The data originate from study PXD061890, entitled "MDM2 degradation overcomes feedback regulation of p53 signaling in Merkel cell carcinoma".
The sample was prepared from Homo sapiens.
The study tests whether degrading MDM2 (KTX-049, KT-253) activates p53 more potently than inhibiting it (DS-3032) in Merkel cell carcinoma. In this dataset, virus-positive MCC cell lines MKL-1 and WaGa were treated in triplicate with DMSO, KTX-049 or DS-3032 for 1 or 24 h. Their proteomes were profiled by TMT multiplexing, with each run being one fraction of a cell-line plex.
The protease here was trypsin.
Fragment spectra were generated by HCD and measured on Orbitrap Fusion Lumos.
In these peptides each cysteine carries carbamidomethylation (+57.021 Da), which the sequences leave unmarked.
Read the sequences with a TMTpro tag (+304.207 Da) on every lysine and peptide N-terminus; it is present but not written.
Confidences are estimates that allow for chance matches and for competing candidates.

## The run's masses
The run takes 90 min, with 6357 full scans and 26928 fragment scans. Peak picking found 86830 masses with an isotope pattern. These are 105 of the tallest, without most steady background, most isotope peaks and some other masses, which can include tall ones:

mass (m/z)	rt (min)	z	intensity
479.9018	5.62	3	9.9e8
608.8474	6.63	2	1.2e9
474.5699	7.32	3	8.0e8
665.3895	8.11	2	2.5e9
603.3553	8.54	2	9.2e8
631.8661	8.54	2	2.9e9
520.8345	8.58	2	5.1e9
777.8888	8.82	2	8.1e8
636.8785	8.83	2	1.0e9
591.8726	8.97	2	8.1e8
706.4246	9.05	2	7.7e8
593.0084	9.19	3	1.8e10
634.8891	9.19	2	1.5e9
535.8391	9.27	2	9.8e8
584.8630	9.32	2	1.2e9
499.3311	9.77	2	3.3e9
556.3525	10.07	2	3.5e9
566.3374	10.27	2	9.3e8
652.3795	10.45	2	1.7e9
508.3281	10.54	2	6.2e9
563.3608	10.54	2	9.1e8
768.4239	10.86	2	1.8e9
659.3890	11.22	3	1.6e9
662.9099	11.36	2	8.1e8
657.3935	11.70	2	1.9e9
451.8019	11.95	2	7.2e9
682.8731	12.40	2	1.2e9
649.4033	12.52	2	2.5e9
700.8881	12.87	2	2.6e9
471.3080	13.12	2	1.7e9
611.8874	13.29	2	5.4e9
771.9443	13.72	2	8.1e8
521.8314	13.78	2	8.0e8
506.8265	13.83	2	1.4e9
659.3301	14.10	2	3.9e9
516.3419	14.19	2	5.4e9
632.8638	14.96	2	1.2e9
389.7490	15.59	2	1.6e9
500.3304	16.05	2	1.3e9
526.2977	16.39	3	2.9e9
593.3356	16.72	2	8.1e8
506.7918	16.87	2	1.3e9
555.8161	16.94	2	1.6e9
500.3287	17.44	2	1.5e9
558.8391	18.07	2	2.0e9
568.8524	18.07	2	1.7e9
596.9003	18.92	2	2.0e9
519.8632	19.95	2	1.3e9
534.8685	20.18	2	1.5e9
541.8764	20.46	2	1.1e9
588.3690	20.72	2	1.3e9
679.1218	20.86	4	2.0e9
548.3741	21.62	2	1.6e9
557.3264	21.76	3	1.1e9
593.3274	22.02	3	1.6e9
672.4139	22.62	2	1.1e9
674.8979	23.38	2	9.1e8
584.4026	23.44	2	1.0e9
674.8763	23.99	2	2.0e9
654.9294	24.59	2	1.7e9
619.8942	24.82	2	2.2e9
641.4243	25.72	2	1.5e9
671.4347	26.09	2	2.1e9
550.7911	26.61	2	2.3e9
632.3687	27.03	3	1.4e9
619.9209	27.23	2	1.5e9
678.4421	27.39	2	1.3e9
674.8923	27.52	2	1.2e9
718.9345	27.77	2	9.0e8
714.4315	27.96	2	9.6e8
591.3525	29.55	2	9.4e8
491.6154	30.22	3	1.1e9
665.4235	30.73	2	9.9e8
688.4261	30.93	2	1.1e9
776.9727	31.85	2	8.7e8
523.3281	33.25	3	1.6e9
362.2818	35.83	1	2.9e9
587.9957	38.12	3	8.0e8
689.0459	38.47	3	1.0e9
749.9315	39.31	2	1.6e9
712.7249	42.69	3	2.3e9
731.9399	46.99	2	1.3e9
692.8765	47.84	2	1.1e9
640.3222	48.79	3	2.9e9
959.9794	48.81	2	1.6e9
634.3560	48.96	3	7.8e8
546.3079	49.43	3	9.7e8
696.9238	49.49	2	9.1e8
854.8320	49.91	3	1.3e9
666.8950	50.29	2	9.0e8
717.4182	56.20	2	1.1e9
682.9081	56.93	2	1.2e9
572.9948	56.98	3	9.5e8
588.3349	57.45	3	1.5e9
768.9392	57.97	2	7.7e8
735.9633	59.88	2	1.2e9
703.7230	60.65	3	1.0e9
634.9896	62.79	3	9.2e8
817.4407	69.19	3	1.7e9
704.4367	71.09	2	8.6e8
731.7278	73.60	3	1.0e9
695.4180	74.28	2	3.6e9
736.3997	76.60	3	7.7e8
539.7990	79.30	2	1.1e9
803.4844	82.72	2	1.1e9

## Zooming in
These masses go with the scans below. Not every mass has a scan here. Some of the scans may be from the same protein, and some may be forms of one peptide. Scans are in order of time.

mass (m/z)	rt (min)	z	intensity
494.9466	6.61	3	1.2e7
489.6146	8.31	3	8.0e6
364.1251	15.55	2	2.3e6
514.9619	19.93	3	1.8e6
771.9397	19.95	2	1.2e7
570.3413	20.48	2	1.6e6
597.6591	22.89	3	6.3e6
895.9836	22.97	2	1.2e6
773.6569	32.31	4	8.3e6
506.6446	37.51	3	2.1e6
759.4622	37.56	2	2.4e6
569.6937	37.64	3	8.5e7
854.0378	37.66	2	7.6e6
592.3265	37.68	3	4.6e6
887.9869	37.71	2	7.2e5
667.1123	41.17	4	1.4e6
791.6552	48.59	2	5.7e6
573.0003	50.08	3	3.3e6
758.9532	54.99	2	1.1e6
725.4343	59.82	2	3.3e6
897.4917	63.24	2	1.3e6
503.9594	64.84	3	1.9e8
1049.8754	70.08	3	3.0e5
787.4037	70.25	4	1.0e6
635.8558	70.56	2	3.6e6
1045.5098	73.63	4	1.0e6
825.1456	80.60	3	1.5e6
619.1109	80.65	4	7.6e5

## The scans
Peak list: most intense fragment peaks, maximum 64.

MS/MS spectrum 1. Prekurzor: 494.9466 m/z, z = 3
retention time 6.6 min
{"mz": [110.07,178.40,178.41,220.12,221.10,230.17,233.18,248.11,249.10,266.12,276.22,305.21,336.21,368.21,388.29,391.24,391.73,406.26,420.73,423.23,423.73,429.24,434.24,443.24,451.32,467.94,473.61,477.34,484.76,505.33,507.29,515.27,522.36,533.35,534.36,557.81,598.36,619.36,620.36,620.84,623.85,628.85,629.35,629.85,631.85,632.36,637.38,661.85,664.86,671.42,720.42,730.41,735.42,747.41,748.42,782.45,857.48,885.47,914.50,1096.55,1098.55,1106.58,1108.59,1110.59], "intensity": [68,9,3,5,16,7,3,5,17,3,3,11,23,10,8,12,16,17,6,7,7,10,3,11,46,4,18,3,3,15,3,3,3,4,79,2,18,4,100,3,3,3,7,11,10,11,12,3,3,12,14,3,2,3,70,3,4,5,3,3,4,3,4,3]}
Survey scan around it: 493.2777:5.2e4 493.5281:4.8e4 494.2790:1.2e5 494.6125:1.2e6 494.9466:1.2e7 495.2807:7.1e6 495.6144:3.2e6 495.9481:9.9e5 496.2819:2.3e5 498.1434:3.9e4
First choice: TVDQHM[Oxidation]K
How sure: secure
Identified fragments: 620.36 -> b3 | 534.36 -> y2-64 | 748.42 -> b4 | 110.07 -> H immonium | 451.32 -> y1 | 336.21 -> y3-64^2 | 598.36 -> y2 | 473.61 -> precursor-64^3 | 406.26 -> b1 | 505.33 -> b2 | 720.42 -> a4 | 671.42 -> y3-64 | 443.24 -> b5^2 | 305.21 -> cleaved tag | 368.21 -> y3^2 | 423.73 -> y4-17^2 | 885.47 -> b5 | 857.48 -> a5 | 477.34 -> a2 | 914.50 -> y5-64 | 434.24 -> b5-18^2 | 266.12 -> QH internal | 730.41 -> b4-18 | 735.42 -> y3

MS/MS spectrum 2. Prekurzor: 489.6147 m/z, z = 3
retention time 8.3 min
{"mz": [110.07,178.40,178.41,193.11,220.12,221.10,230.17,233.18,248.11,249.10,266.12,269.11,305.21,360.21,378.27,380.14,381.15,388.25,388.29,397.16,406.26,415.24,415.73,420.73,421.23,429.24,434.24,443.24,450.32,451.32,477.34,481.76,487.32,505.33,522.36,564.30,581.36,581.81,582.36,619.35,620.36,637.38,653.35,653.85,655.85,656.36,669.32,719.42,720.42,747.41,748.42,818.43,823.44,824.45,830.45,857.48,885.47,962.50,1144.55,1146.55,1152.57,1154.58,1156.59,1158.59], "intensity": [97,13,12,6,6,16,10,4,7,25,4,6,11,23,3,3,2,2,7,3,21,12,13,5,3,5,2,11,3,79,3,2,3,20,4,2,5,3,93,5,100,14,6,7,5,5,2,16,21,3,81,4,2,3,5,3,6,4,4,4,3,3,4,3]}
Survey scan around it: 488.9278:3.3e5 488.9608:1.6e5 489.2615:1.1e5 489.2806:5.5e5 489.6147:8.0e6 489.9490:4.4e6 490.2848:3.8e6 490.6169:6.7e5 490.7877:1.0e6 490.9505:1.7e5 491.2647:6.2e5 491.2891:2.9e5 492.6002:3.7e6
Against scan 1, this peptide measures about 16.00 Da lighter. Recurring here: that scan's b1, b2, b3, b4, b5, b5^2 and y1. Shifted by that mass, divided by the ion's charge: scan 1's y2 to 582.36, y3 to 719.42, y3^2 to 360.21.
First choice: TVDQHMK
How sure: secure
Identified fragments: 620.36 -> b3 | 110.07 -> H immonium | 582.36 -> y2 | 748.42 -> b4 | 451.32 -> y1 | 360.21 -> y3^2 | 406.26 -> b1 | 720.42 -> a4 | 505.33 -> b2 | 719.42 -> y3 | 415.73 -> y4-17^2 | 443.24 -> b5^2 | 305.21 -> cleaved tag | 269.11 -> HM internal | 885.47 -> b5 | 830.45 -> y4-17 | 962.50 -> y5 | 266.12 -> QH internal | 857.48 -> a5 | 477.34 -> a2 | 397.16 -> QHM internal | 487.32 -> b2-18 | 378.27 -> a1 | 434.24 -> b5-18^2 | 481.76 -> y5^2 | 381.15 -> DQH internal

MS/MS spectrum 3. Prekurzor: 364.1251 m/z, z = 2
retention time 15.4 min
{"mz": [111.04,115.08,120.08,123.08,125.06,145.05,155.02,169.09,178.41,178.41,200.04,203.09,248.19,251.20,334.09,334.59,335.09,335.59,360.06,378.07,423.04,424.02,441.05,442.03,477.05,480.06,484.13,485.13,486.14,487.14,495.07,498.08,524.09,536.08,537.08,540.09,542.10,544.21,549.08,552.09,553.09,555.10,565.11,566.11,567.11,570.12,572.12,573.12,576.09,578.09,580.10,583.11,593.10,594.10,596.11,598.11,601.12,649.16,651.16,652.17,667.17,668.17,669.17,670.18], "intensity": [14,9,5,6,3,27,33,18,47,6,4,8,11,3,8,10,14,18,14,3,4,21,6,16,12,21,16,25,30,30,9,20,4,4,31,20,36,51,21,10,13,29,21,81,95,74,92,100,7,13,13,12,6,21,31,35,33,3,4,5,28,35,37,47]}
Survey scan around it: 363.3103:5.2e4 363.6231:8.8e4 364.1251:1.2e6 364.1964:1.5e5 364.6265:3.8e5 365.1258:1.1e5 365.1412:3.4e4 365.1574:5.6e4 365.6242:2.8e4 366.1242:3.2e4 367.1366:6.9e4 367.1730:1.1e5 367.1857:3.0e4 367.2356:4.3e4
First choice: unidentified

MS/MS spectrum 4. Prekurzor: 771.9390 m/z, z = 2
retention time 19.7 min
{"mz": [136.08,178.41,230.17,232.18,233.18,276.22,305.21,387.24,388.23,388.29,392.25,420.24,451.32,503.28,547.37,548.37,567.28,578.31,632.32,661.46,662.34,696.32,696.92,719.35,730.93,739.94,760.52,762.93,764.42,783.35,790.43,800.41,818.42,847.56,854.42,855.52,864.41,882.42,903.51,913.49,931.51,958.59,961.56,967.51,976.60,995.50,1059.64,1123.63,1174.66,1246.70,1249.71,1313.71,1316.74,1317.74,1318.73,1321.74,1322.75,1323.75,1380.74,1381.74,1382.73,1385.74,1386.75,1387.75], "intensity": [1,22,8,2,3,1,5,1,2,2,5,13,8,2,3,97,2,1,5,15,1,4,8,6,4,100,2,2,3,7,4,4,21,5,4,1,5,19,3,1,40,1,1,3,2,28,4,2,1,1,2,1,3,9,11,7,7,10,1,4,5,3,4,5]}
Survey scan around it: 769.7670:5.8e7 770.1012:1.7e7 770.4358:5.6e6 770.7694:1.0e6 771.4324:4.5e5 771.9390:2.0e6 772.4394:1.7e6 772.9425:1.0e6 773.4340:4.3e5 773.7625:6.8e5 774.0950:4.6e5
First choice: DM[Oxidation]ESVIPK
How sure: secure
Identified fragments: 739.94 -> precursor-64^2 | 548.37 -> y2 | 931.51 -> b6-64 | 995.50 -> b6 | 818.42 -> b5-64 | 882.42 -> b5 | 661.46 -> y3 | 420.24 -> b1 | 451.32 -> y1 | 783.35 -> b4 | 719.35 -> b4-64 | 305.21 -> cleaved tag | 392.25 -> a1 | 864.41 -> b5-18 | 632.32 -> b3-64 | 847.56 -> y5 | 854.42 -> a5 | 1059.64 -> y7-64 | 696.32 -> b3 | 967.51 -> a6 | 760.52 -> y4 | 762.93 -> precursor-18^2 | 567.28 -> b2 | 503.28 -> b2-64 | 1123.63 -> y7 | 976.60 -> y6 | 958.59 -> y6-18

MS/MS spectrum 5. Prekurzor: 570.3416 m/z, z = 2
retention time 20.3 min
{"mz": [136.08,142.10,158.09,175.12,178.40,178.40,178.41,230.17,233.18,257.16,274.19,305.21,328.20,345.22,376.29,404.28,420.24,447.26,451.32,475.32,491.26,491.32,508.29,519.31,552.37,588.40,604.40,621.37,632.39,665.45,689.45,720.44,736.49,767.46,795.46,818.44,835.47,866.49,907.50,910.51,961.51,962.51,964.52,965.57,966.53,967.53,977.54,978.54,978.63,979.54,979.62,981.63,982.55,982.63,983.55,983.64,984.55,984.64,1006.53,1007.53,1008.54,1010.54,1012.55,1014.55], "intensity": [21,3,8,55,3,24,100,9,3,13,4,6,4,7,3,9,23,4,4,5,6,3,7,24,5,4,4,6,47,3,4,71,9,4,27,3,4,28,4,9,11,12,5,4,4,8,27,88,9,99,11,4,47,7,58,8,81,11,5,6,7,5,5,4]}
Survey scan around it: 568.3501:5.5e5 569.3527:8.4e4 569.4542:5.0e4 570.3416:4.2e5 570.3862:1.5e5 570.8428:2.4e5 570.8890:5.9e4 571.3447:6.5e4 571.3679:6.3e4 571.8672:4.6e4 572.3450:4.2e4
First choice: DVIYAVR
How sure: secure
Identified fragments: 720.44 -> y6 | 175.12 -> y1 | 632.39 -> b3 | 866.49 -> b5 | 795.46 -> b4 | 519.31 -> b2 | 420.24 -> b1 | 136.08 -> Y immonium | 257.16 -> y2-17 | 158.09 -> y1-17 | 508.29 -> y4 | 345.22 -> y3 | 491.26 -> y4-17 | 305.21 -> cleaved tag | 621.37 -> y5 | 447.26 -> VIYA internal | 328.20 -> y3-17 | 767.46 -> a4 | 604.40 -> a3 | 274.19 -> y2 | 965.57 -> b6 | 491.32 -> a2

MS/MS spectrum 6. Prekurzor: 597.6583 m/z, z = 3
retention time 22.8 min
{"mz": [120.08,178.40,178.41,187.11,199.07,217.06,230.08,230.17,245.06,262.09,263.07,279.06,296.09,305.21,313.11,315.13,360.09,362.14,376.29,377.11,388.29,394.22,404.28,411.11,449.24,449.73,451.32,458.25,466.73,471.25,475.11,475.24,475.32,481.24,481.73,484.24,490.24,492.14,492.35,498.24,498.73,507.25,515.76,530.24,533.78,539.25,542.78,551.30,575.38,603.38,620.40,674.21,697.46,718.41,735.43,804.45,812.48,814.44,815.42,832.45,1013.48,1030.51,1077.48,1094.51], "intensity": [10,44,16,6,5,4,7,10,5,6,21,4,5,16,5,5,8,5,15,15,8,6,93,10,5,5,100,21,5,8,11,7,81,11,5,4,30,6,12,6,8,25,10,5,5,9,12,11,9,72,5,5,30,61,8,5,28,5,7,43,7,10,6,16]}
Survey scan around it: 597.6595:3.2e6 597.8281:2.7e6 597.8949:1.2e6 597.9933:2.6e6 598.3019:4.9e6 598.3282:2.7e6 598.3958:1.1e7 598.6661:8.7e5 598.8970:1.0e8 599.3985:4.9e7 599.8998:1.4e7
First choice: VAQDNM[Oxidation]DVFK
How sure: secure
Identified fragments: 451.32 -> y1 | 404.28 -> b1 | 475.32 -> b2 | 603.38 -> b3 | 718.41 -> b4 | 832.45 -> b5 | 697.46 -> y3 | 812.48 -> y4 | 263.07 -> M[Oxidation]D internal | 1094.51 -> b7 | 305.21 -> cleaved tag | 376.29 -> a1 | 377.11 -> DNM[Oxidation] internal | 1030.51 -> b7-64 | 120.08 -> F immonium | 575.38 -> a3 | 471.25 -> y5-18^2 | 230.08 -> DN internal | 815.42 -> b5-17 | 492.14 -> DNM[Oxidation]D internal | 1077.48 -> b7-17 | 262.09 -> NM[Oxidation] internal | 362.14 -> M[Oxidation]DV internal | 315.13 -> AQD internal | 814.44 -> b5-18 | 804.45 -> a5

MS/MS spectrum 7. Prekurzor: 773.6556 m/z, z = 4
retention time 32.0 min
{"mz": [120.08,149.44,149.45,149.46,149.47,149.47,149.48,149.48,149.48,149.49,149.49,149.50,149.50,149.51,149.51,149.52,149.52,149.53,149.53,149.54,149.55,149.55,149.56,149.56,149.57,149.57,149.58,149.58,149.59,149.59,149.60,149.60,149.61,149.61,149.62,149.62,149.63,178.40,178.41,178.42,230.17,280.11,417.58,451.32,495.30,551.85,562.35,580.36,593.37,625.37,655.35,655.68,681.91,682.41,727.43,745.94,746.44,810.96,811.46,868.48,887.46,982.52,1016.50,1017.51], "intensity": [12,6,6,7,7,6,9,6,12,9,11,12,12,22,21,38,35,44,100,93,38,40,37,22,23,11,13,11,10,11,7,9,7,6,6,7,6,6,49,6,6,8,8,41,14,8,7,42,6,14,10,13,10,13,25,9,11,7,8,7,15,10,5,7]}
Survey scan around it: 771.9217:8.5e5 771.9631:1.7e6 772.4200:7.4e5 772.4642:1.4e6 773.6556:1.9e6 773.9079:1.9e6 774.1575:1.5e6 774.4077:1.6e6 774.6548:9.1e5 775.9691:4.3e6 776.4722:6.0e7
First choice: KHDIM[Oxidation]IQEN[Deamidated]GNGLECFEK
How sure: uncertain
Close rivals: KHDIM[Oxidation]IQENGN[Deamidated]GLECFEK, uncertain
These differ only in where the modification sits.
Identified fragments, taking the likeliest candidate: 580.36 -> y2 | 451.32 -> y1 | 727.43 -> y3 | 887.46 -> y4 | 495.30 -> b3^2 | 625.37 -> b5^2 | 682.41 -> b6^2 iso1 | 120.08 -> F immonium | 746.44 -> b7^2 iso1 | 681.91 -> b6^2 | 745.94 -> b7^2 | 551.85 -> b4^2 | 562.35 -> y2-18 | 1016.50 -> y5

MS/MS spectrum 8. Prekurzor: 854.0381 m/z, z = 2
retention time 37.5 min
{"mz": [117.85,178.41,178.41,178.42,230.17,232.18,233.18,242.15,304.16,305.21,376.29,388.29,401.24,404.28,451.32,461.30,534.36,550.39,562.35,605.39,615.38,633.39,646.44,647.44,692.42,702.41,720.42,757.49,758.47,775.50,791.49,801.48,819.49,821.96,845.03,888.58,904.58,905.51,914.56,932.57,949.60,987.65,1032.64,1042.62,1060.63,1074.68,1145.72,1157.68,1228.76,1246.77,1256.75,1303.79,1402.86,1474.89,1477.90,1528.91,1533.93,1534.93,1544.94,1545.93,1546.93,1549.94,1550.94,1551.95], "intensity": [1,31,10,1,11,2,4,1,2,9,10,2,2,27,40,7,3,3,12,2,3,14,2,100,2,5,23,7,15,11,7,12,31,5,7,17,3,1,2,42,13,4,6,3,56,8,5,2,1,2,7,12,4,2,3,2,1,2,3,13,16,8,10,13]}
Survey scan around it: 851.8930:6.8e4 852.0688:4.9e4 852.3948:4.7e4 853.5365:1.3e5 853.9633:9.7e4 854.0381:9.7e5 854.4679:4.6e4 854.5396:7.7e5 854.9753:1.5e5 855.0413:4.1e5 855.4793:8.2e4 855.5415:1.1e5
First choice: VGTASVLQPVK
How sure: secure
Identified fragments: 647.44 -> y3 | 1060.63 -> b8 | 932.57 -> b7 | 451.32 -> y1 | 819.49 -> b6 | 404.28 -> b1 | 720.42 -> b5 | 888.58 -> y5 | 758.47 -> y4-17 | 633.39 -> b4 | 801.48 -> b6-18 | 562.35 -> b3 | 1303.79 -> y10 | 775.50 -> y4 | 376.29 -> a1 | 305.21 -> cleaved tag | 1074.68 -> y7 | 1256.75 -> b10 | 845.03 -> precursor-18^2 | 461.30 -> b2 | 757.49 -> y4-18 | 791.49 -> a6 | 1032.64 -> a8 | 702.41 -> b5-18 | 1145.72 -> y8 | 987.65 -> y6 | 550.39 -> y2 | 534.36 -> a3 | 1042.62 -> b8-18 | 904.58 -> a7 | 615.38 -> b4-18 | 605.39 -> a4 | 692.42 -> a5 | 1246.77 -> y9 | 1157.68 -> b9 | 914.56 -> b7-18 | 1228.76 -> y9-18 | 242.15 -> LQ internal

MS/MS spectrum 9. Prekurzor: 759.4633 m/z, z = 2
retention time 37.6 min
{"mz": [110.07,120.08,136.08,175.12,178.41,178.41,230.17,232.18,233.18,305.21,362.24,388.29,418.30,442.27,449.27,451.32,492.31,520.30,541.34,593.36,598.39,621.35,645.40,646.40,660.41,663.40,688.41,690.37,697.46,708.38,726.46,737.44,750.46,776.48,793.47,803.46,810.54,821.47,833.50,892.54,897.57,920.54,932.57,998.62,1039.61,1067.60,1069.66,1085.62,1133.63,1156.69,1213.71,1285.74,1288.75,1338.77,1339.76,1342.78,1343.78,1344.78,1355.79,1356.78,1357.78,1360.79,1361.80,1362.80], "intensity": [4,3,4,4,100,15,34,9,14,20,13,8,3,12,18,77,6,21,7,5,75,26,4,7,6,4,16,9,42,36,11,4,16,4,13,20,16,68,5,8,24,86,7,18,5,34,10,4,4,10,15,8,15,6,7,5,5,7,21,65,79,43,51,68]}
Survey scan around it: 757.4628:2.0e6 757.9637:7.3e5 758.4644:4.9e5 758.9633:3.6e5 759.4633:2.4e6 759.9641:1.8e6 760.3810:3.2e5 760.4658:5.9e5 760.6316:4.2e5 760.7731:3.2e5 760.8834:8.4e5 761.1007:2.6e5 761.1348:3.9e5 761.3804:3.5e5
First choice: GSATSLVFK
How sure: secure
Identified fragments: 920.54 -> b7 | 451.32 -> y1 | 598.39 -> y2 | 821.47 -> b6 | 697.46 -> y3 | 708.38 -> b5 | 1067.60 -> b8 | 621.35 -> b4 | 897.57 -> y5 | 520.30 -> b3 | 305.21 -> cleaved tag | 803.46 -> b6-18 | 998.62 -> y6 | 449.27 -> b2 | 810.54 -> y4 | 750.46 -> precursor-18^2 | 362.24 -> b1 | 793.47 -> a6 | 1069.66 -> y7 | 1156.69 -> y8 | 690.37 -> b5-18 | 892.54 -> a7 | 492.31 -> a3 | 593.36 -> a4 | 1039.61 -> a8 | 120.08 -> F immonium

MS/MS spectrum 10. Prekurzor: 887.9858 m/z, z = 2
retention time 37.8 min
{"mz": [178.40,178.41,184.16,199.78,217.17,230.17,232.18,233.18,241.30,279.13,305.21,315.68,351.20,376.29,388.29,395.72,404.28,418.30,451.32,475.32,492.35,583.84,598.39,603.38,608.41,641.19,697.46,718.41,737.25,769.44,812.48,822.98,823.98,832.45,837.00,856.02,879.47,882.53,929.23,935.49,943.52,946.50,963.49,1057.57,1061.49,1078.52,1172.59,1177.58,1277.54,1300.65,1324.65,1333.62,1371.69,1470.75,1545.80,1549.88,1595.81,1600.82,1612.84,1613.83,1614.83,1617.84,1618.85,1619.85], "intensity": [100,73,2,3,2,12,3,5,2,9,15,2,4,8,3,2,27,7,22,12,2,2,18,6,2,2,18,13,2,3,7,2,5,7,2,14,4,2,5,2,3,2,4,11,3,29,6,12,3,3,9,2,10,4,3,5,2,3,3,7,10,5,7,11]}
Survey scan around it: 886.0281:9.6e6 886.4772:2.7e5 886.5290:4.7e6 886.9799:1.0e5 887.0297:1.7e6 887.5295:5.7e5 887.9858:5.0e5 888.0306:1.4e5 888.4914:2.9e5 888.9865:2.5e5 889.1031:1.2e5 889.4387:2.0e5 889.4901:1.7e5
Against scan 6, the neutral mass is about 16.00 Da lighter. The peaks in common include that scan's b1, b2, b3, b4, b5, y1, y3 and y4. Moved by the same mass: scan 6's b7 to 1078.52.
First choice: VAQDNMDVFK
How sure: secure
Identified fragments: 1078.52 -> b7 | 404.28 -> b1 | 451.32 -> y1 | 697.46 -> y3 | 598.39 -> y2 | 305.21 -> cleaved tag | 718.41 -> b4 | 1177.58 -> b8 | 475.32 -> b2 | 1057.57 -> y6 | 1371.69 -> y9 | 1324.65 -> b9 | 376.29 -> a1 | 832.45 -> b5 | 812.48 -> y4 | 1172.59 -> y7 | 603.38 -> b3 | 879.47 -> precursor-17^2 | 963.49 -> b6 | 1300.65 -> y8 | 943.52 -> y5 | 1061.49 -> b7-17 | 935.49 -> a6

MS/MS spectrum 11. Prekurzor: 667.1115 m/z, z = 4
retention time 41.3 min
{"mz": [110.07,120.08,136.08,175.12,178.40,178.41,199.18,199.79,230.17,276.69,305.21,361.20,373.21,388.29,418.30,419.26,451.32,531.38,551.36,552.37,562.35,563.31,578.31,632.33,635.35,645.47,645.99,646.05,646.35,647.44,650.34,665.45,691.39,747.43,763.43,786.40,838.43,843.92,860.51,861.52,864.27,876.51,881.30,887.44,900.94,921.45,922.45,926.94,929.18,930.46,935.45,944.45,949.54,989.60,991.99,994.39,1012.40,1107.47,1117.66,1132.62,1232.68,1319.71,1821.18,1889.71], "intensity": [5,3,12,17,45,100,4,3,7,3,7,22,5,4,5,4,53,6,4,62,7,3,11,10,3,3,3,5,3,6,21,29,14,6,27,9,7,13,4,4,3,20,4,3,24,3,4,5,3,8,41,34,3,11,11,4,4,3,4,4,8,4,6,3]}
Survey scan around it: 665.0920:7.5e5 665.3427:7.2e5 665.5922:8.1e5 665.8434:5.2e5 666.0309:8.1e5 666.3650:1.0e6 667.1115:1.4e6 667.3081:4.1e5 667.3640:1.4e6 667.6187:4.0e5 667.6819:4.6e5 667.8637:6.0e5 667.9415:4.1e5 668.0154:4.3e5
First choice: NGSSILIQDSHDDNSLLTK
How sure: secure
Identified fragments: 552.37 -> y2 | 451.32 -> y1 | 935.45 -> b15-18^2 | 944.45 -> b15^2 | 665.45 -> y3 | 763.43 -> b5 | 900.94 -> b14^2 | 650.34 -> b4 | 876.51 -> b6 | 843.92 -> b13^2 | 991.99 -> b16-18^2 | 989.60 -> b7 | 632.33 -> b4-18 | 786.40 -> b12^2 | 1232.68 -> b9 | 305.21 -> cleaved tag | 647.44 -> y3-18 | 110.07 -> H immonium | 1117.66 -> b8 | 1319.71 -> b10 | 419.26 -> b1 | 563.31 -> b3 | 276.69 -> y2^2

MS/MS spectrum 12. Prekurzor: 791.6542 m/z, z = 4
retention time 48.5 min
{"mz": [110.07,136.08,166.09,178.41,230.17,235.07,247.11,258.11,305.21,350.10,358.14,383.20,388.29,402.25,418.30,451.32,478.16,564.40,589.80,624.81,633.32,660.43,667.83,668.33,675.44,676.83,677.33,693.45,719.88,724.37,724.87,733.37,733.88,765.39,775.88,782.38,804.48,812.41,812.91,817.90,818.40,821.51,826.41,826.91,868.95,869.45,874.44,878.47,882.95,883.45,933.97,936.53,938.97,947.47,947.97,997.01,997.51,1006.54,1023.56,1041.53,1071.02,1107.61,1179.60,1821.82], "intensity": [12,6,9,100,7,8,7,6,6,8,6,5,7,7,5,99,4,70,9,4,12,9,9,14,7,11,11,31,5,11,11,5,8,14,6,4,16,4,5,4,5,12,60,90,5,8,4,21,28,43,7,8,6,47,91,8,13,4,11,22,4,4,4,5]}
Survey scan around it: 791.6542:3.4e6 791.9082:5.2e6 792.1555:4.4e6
First choice: CTQALYHSSIDALEVM[Oxidation]SDQELK isolated at M+1
How sure: secure
Identified fragments: 451.32 -> y1 | 947.97 -> b14^2 iso1 | 826.91 -> b12^2 iso1 | 564.40 -> y2 | 826.41 -> b12^2 | 947.47 -> b14^2 | 883.45 -> b13^2 iso1 | 693.45 -> y3 | 882.95 -> b13^2 | 1041.53 -> b6 | 878.47 -> b5 | 804.48 -> y4-17 | 765.39 -> b4 | 668.33 -> b9-18^2 iso1 | 997.51 -> b15^2 iso1 | 821.51 -> y4 | 633.32 -> b8^2 | 110.07 -> H immonium | 724.87 -> b10-18^2 iso1 | 677.33 -> b9^2 iso1 | 1023.56 -> y6 | 724.37 -> b10-18^2 | 676.83 -> b9^2 | 667.83 -> b9-18^2 | 589.80 -> b7^2 | 235.07 -> M[Oxidation]S internal | 350.10 -> M[Oxidation]SD internal | 733.88 -> b10^2 iso1 | 936.53 -> y5 | 997.01 -> b15^2 | 402.25 -> y4-18^2 | 675.44 -> y3-18 | 247.11 -> VM[Oxidation] internal | 258.11 -> QE internal | 305.21 -> cleaved tag | 136.08 -> Y immonium | 938.97 -> b14-17^2 | 733.37 -> b10^2 | 1006.54 -> y6-17 | 478.16 -> M[Oxidation]SDQ internal | 874.44 -> b13-17^2

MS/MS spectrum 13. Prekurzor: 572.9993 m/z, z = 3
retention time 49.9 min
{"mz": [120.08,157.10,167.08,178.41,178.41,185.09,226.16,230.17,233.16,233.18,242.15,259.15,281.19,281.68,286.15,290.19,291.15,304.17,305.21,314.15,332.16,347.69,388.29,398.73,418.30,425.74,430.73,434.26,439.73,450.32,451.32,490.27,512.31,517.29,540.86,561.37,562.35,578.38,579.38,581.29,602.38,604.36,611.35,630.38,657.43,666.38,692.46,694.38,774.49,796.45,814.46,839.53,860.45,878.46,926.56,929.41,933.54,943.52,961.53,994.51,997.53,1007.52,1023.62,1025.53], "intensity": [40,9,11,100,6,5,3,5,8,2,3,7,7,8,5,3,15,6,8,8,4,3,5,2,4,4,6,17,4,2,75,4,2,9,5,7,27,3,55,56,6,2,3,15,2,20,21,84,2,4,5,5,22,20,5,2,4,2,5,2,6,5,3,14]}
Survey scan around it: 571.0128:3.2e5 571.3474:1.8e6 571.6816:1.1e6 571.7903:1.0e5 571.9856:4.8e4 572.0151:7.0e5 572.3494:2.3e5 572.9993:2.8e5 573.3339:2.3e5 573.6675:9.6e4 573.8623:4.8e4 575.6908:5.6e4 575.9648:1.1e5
First choice: EM[Oxidation]LPSFLQK
How sure: secure
Identified fragments: 694.38 -> b3 | 451.32 -> y1 | 581.29 -> b2 | 579.38 -> y2 | 120.08 -> F immonium | 562.35 -> y2-17 | 860.45 -> b5-18 | 692.46 -> y3 | 666.38 -> a3 | 878.46 -> b5 | 434.26 -> b1 | 630.38 -> b3-64 | 1025.53 -> b6 | 167.08 -> PS-18 internal | 517.29 -> b2-64 | 157.10 -> PS-28 internal | 314.15 -> PSF-18 internal | 305.21 -> cleaved tag | 281.68 -> y2-17^2 | 561.37 -> y2-18 | 997.53 -> a6 | 839.53 -> y4 | 814.46 -> b5-64 | 926.56 -> y5 | 1007.52 -> b6-18 | 185.09 -> PS internal | 961.53 -> b6-64 | 332.16 -> PSF internal | 1023.62 -> y6 | 242.15 -> LQ internal | 290.19 -> y2^2 | 226.16 -> y1^2 | 512.31 -> y6^2

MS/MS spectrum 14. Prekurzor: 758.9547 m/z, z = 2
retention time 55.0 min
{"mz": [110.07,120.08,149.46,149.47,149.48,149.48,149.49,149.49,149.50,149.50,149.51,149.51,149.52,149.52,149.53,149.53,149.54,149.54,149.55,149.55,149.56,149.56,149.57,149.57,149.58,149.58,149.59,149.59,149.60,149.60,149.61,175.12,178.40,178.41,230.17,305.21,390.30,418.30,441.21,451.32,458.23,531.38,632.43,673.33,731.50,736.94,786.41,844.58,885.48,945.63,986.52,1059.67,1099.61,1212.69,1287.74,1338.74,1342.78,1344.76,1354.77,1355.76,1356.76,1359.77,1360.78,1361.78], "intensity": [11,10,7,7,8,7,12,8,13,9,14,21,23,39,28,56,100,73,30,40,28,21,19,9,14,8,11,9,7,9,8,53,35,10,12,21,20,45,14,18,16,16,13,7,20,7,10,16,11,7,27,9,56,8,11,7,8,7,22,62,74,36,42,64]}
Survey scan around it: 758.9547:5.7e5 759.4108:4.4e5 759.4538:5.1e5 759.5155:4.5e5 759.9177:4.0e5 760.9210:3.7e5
First choice: IITVLTNPADR
How sure: secure
Identified fragments: 1099.61 -> y10 | 175.12 -> y1 | 418.30 -> b1 | 986.52 -> y9 | 305.21 -> cleaved tag | 731.50 -> b4 | 390.30 -> a1 | 531.38 -> b2 | 458.23 -> y4 | 844.58 -> b5 | 441.21 -> y4-17 | 632.43 -> b3 | 885.48 -> y8 | 786.41 -> y7 | 1059.67 -> b7 | 1342.78 -> b10 | 673.33 -> y6 | 945.63 -> b6

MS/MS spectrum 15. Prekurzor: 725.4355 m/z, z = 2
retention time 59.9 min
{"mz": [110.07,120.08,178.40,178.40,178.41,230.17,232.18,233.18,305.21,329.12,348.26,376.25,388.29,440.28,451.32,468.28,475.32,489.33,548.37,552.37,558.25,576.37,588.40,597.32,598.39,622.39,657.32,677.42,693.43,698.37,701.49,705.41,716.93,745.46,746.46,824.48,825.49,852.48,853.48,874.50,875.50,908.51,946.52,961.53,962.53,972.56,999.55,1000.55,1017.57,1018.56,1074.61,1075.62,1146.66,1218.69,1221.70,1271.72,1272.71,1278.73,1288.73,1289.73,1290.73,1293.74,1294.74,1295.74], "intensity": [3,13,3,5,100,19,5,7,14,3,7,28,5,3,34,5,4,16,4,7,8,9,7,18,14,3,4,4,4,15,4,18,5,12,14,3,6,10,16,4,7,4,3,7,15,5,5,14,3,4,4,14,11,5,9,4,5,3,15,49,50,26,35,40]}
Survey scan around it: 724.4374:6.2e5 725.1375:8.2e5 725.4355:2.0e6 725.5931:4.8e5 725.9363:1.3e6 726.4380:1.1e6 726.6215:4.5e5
First choice: ALSEFFK
How sure: secure
Identified fragments: 451.32 -> y1 | 376.25 -> b1 | 705.41 -> b4 | 489.33 -> b2 | 305.21 -> cleaved tag | 598.39 -> y2 | 120.08 -> F immonium | 745.46 -> y3 | 852.48 -> b5 | 576.37 -> b3 | 348.26 -> a1 | 961.53 -> y5 | 999.55 -> b6 | 874.50 -> y4 | 548.37 -> a3 | 1074.61 -> y6 | 677.42 -> a4 | 824.48 -> a5

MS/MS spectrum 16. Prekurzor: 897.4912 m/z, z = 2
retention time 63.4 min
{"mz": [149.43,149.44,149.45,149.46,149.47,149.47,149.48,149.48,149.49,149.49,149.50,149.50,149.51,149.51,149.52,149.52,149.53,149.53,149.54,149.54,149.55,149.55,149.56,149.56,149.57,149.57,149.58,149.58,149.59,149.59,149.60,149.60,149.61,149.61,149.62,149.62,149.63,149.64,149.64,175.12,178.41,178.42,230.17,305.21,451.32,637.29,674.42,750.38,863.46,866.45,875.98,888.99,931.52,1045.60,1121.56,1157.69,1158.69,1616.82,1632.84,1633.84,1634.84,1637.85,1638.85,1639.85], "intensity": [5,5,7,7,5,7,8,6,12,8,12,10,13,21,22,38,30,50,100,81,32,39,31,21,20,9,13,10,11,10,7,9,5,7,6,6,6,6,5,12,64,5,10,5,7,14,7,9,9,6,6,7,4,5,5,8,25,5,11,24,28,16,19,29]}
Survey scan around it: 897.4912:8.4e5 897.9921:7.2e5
First choice: GCDLLQEVSVTIR
How sure: probable
Identified fragments: 637.29 -> b3 | 175.12 -> y1 | 750.38 -> b4 | 863.46 -> b5 | 1157.69 -> y10 | 674.42 -> y6 | 888.99 -> precursor-17^2 | 305.21 -> cleaved tag | 931.52 -> y8

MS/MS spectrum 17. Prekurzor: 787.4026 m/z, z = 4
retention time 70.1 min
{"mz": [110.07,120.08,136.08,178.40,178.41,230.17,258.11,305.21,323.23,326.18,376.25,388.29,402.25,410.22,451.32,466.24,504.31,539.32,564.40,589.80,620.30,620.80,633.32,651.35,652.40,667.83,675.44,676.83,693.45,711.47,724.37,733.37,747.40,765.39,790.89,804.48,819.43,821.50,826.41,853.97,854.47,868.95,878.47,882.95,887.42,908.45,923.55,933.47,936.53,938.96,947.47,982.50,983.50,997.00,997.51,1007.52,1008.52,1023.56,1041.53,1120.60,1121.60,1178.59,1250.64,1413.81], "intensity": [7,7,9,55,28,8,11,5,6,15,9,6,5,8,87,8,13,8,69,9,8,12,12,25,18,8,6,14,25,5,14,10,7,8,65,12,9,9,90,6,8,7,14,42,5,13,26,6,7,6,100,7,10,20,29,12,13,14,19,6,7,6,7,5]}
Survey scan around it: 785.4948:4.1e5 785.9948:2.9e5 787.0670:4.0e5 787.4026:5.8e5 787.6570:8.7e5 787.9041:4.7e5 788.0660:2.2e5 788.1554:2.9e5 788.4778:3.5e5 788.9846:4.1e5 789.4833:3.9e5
First choice: CTQALYHSSIDALEVMSDQELK
How sure: secure
Identified fragments: 947.47 -> b14^2 | 826.41 -> b12^2 | 451.32 -> y1 | 564.40 -> y2 | 790.89 -> b11^2 | 882.95 -> b13^2 | 997.51 -> b15^2 iso1 | 693.45 -> y3 | 997.00 -> b15^2 | 1041.53 -> b6 | 676.83 -> b9^2 | 724.37 -> b10-18^2 | 1023.56 -> y6 | 878.47 -> b5 | 633.32 -> b8^2 | 804.48 -> y4-17 | 258.11 -> QE internal | 733.37 -> b10^2 | 821.50 -> y4 | 589.80 -> b7^2 | 136.08 -> Y immonium | 765.39 -> b4 | 667.83 -> b9-18^2 | 936.53 -> y5 | 110.07 -> H immonium | 1178.59 -> b7 | 675.44 -> y3-18 | 938.96 -> b14-17^2 | 305.21 -> cleaved tag | 402.25 -> y4-18^2

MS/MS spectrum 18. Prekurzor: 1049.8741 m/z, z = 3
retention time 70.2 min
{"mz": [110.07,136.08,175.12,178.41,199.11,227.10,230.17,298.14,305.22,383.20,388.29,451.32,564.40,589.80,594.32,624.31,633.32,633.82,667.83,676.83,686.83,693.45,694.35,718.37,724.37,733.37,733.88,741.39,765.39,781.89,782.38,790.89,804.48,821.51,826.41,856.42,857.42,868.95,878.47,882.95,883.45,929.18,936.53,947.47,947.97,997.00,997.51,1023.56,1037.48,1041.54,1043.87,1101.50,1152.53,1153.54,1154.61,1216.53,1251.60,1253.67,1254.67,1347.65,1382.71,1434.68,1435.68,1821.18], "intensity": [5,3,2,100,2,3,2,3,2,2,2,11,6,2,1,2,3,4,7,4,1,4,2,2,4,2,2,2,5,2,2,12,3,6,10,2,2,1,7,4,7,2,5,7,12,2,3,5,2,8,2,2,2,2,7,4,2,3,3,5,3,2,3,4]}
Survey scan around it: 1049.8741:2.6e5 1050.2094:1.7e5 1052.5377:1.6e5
First choice: CTQALYHSSIDALEVMSDQELK isolated at M+1
How sure: secure
Identified fragments: 790.89 -> b11^2 | 947.97 -> b14^2 iso1 | 451.32 -> y1 | 826.41 -> b12^2 | 1041.54 -> b6 | 1154.61 -> y7 | 883.45 -> b13^2 iso1 | 947.47 -> b14^2 | 878.47 -> b5 | 667.83 -> b9-18^2 | 564.40 -> y2 | 821.51 -> y4 | 936.53 -> y5 | 765.39 -> b4 | 1023.56 -> y6 | 110.07 -> H immonium | 633.82 -> b8^2 iso1 | 693.45 -> y3 | 724.37 -> b10-18^2 | 882.95 -> b13^2 | 676.83 -> b9^2 | 997.51 -> b15^2 iso1 | 1382.71 -> y9 | 633.32 -> b8^2 | 1254.67 -> y8 iso1 | 804.48 -> y4-17 | 136.08 -> Y immonium | 1253.67 -> y8 | 589.80 -> b7^2 | 997.00 -> b15^2 | 624.31 -> b8-18^2 | 733.88 -> b10^2 iso1 | 305.22 -> cleaved tag | 1043.87 -> precursor-17^3 | 694.35 -> b3 | 782.38 -> b11-17^2 | 733.37 -> b10^2 | 781.89 -> b11-18^2

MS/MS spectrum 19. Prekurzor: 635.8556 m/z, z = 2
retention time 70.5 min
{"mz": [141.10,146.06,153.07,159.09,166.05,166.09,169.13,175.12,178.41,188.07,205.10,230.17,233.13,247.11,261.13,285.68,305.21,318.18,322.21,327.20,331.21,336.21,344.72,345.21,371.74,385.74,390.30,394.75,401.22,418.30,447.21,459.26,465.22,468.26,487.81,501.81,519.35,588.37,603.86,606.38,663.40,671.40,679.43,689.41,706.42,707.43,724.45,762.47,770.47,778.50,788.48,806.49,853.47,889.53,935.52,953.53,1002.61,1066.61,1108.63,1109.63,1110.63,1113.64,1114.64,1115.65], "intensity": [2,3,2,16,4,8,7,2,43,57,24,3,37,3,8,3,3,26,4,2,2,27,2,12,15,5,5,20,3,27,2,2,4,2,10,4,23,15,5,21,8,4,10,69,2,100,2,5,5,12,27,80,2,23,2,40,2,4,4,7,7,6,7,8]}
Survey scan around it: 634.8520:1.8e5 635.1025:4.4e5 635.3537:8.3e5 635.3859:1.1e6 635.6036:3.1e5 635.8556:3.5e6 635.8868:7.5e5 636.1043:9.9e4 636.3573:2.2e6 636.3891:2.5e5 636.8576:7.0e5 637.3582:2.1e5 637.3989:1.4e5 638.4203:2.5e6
First choice: LTSTVM[Oxidation]LW
How sure: secure
Identified fragments: 707.43 -> b4 | 806.49 -> b5 | 689.41 -> b4-18 | 953.53 -> b6 | 233.13 -> M[Oxidation]L-28 internal | 788.48 -> b5-18 | 418.30 -> b1 | 318.18 -> y2 | 205.10 -> y1 | 519.35 -> b2 | 889.53 -> b6-64 | 606.38 -> b3 | 159.09 -> W immonium | 588.37 -> b3-18 | 778.50 -> a5 | 679.43 -> a4 | 261.13 -> M[Oxidation]L internal | 390.30 -> a1 | 603.86 -> precursor-64^2 | 1066.61 -> b7 | 465.22 -> y3 | 247.11 -> VM[Oxidation] internal | 305.21 -> cleaved tag | 401.22 -> y3-64 | 935.52 -> b6-18 | 447.21 -> y3-18 | 1002.61 -> b7-64

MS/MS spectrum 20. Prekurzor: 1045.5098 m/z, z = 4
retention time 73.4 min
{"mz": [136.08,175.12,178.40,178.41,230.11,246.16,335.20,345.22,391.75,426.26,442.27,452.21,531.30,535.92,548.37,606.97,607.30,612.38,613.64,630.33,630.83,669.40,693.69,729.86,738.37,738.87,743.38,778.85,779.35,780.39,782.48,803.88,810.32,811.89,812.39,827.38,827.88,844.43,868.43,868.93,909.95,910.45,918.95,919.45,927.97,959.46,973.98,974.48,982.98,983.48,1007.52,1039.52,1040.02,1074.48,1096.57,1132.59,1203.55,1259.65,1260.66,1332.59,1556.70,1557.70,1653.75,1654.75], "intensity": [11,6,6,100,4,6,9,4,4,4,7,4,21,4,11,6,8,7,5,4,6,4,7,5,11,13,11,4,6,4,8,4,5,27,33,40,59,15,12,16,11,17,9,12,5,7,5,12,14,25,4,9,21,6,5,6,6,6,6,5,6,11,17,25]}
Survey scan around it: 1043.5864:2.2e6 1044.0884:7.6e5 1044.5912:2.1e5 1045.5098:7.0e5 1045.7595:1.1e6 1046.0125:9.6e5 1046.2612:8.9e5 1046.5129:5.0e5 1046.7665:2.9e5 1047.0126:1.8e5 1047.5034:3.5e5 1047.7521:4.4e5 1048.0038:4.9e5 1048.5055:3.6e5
First choice: HGIGLSTSSDSEM[Oxidation]ITQLLAYTPPQEQDDTPDWVAR
How sure: secure
Identified fragments: 827.88 -> y14^2 iso1 | 827.38 -> y14^2 | 812.39 -> b13^2 iso1 | 811.89 -> b13^2 | 983.48 -> b16^2 iso1 | 1654.75 -> y14 iso1 | 1040.02 -> b17^2 iso1 | 531.30 -> y4 | 910.45 -> b15-18^2 iso1 | 1653.75 -> y14 | 868.93 -> b14^2 iso1 | 844.43 -> y7 | 982.98 -> b16^2 | 738.87 -> b12^2 iso1 | 974.48 -> b16-17^2 | 868.43 -> b14^2 | 919.45 -> b15^2 iso1 | 909.95 -> b15-18^2 | 1557.70 -> y13 iso1 | 136.08 -> Y immonium | 743.38 -> y6 | 738.37 -> b12^2 | 335.20 -> b4^2 | 1039.52 -> b17^2 | 918.95 -> b15^2 | 782.48 -> b5 | 959.46 -> y8 | 612.38 -> b3 | 442.27 -> b1 | 779.35 -> y13^2 iso1 | 1074.48 -> y9 | 1556.70 -> y13 | 246.16 -> y2 | 175.12 -> y1 | 630.83 -> b10^2 iso1 | 1260.66 -> b10 iso1 | 1259.65 -> b10 | 973.98 -> b16-18^2 | 391.75 -> b5^2 | 230.11 -> TQ internal | 778.85 -> y13^2 | 426.26 -> b6-18^2 | 630.33 -> b10^2 | 669.40 -> b4 | 345.22 -> y3 | 452.21 -> PPQE internal

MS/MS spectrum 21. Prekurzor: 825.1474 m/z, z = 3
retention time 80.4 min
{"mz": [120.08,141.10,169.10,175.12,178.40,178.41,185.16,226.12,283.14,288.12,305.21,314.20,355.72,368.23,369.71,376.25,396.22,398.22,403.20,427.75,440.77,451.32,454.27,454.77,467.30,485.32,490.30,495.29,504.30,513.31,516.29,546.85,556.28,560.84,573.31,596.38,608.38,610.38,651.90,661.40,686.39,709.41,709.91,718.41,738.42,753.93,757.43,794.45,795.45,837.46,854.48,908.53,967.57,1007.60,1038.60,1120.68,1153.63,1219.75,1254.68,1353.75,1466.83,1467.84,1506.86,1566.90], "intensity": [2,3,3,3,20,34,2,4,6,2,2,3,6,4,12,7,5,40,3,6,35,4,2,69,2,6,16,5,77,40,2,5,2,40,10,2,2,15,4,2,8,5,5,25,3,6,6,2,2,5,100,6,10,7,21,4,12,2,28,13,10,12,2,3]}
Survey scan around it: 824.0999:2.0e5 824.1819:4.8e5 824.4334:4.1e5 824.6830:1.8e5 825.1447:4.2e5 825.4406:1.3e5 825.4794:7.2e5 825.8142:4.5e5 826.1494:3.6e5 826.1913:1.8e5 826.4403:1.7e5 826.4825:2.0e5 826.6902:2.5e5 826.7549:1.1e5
First choice: AHPQGLVLVTDAIPALGLGNGR
How sure: secure
Identified fragments: 854.48 -> y9 | 504.30 -> b7^2 | 454.77 -> b6^2 | 560.84 -> b8^2 | 513.31 -> b2 | 398.22 -> b5^2 | 1254.68 -> y13 | 718.41 -> b11^2 | 1038.60 -> y11 | 610.38 -> b9^2 | 1353.75 -> y14 | 1153.63 -> y12 | 369.71 -> b4^2 | 1467.84 -> y15 iso1 | 573.31 -> y6 | 1466.83 -> y15 | 967.57 -> y10 | 686.39 -> y7 | 1007.60 -> b7 | 376.25 -> b1 | 753.93 -> b12^2 | 427.75 -> y9^2 | 908.53 -> b6 | 757.43 -> y8 | 485.32 -> a2 | 283.14 -> PQG internal | 837.46 -> y9-17 | 495.29 -> PQGLV internal | 396.22 -> PQGL internal | 709.91 -> b11-18^2 iso1 | 709.41 -> b11-18^2 | 651.90 -> b10-18^2 | 1120.68 -> b8 | 226.12 -> PQ internal | 403.20 -> y4 | 169.10 -> PA internal | 738.42 -> b4 | 141.10 -> PA-28 internal | 175.12 -> y1 | 288.12 -> TDA internal | 305.21 -> cleaved tag | 1219.75 -> b9 | 516.29 -> y5 | 795.45 -> b5 | 1506.86 -> b12 | 556.28 -> y6-17 | 608.38 -> PQGLVL internal

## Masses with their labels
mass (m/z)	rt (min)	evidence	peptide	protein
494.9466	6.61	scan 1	TVDQHM[Oxidation]K	QRICH1
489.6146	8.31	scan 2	TVDQHMK	QRICH1
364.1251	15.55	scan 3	no label	-
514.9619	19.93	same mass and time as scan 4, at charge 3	DM[Oxidation]ESVIPK	OSBPL1A
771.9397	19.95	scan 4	DM[Oxidation]ESVIPK	OSBPL1A
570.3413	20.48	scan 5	DVIYAVR	PPAT
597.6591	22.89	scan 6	VAQDNM[Oxidation]DVFK	CTNNA2
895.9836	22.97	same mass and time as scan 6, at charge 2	VAQDNM[Oxidation]DVFK	CTNNA2
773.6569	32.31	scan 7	KHDIM[Oxidation]IQEN[Deamidated]GNGLECFEK (site uncertain)	PPAT
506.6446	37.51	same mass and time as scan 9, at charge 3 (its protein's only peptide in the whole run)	GSATSLVFK	PARG (rests on one peptide)
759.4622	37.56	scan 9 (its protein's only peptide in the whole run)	GSATSLVFK	PARG (rests on one peptide)
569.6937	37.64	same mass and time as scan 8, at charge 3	VGTASVLQPVK	QRICH1
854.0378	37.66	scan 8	VGTASVLQPVK	QRICH1
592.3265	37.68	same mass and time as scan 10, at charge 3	VAQDNMDVFK	CTNNA2
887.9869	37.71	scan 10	VAQDNMDVFK	CTNNA2
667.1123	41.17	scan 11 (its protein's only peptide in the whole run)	NGSSILIQDSHDDNSLLTK	USP40 (rests on one peptide)
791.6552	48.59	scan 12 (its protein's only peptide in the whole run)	CTQALYHSSIDALEVM[Oxidation]SDQELK isolated at M+1	YARS2 (rests on one peptide)
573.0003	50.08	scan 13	EM[Oxidation]LPSFLQK	OSBPL1A
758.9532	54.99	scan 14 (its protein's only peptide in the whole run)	IITVLTNPADR	NDST2 (rests on one peptide)
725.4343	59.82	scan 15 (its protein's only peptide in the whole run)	ALSEFFK	FLNB (rests on one peptide)
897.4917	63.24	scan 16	GCDLLQEVSVTIR	BIRC6
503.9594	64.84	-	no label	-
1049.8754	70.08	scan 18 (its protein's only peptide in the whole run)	CTQALYHSSIDALEVMSDQELK isolated at M+1	YARS2 (rests on one peptide)
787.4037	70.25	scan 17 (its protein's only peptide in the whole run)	CTQALYHSSIDALEVMSDQELK	YARS2 (rests on one peptide)
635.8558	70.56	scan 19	LTSTVM[Oxidation]LW	CAPZB
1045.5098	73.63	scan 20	HGIGLSTSSDSEM[Oxidation]ITQLLAYTPPQEQDDTPDWVAR	PPAT
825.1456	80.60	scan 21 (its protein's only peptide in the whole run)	AHPQGLVLVTDAIPALGLGNGR	AMDHD2 (rests on one peptide)
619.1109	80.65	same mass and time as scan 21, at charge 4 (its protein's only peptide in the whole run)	AHPQGLVLVTDAIPALGLGNGR	AMDHD2 (rests on one peptide)

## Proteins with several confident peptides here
- Scans 1, 2 and 8: 2 peptides of Transcriptional regulator QRICH1 (QRICH1, Q2TAL8). These scans cover residues 236-246 and 638-644 of its 776 residues.
- Scans 4 and 13: 2 peptides of Oxysterol-binding protein-related protein 1 (OSBPL1A, Q9BXW6). These scans cover residues 392-400 and 862-869 of its 950 residues.
- Scans 5, 7 and 20: 3 peptides of Amidophosphoribosyltransferase (PPAT, Q06203). These scans cover residues 138-172, 192-198 and 482-499 of its 517 residues.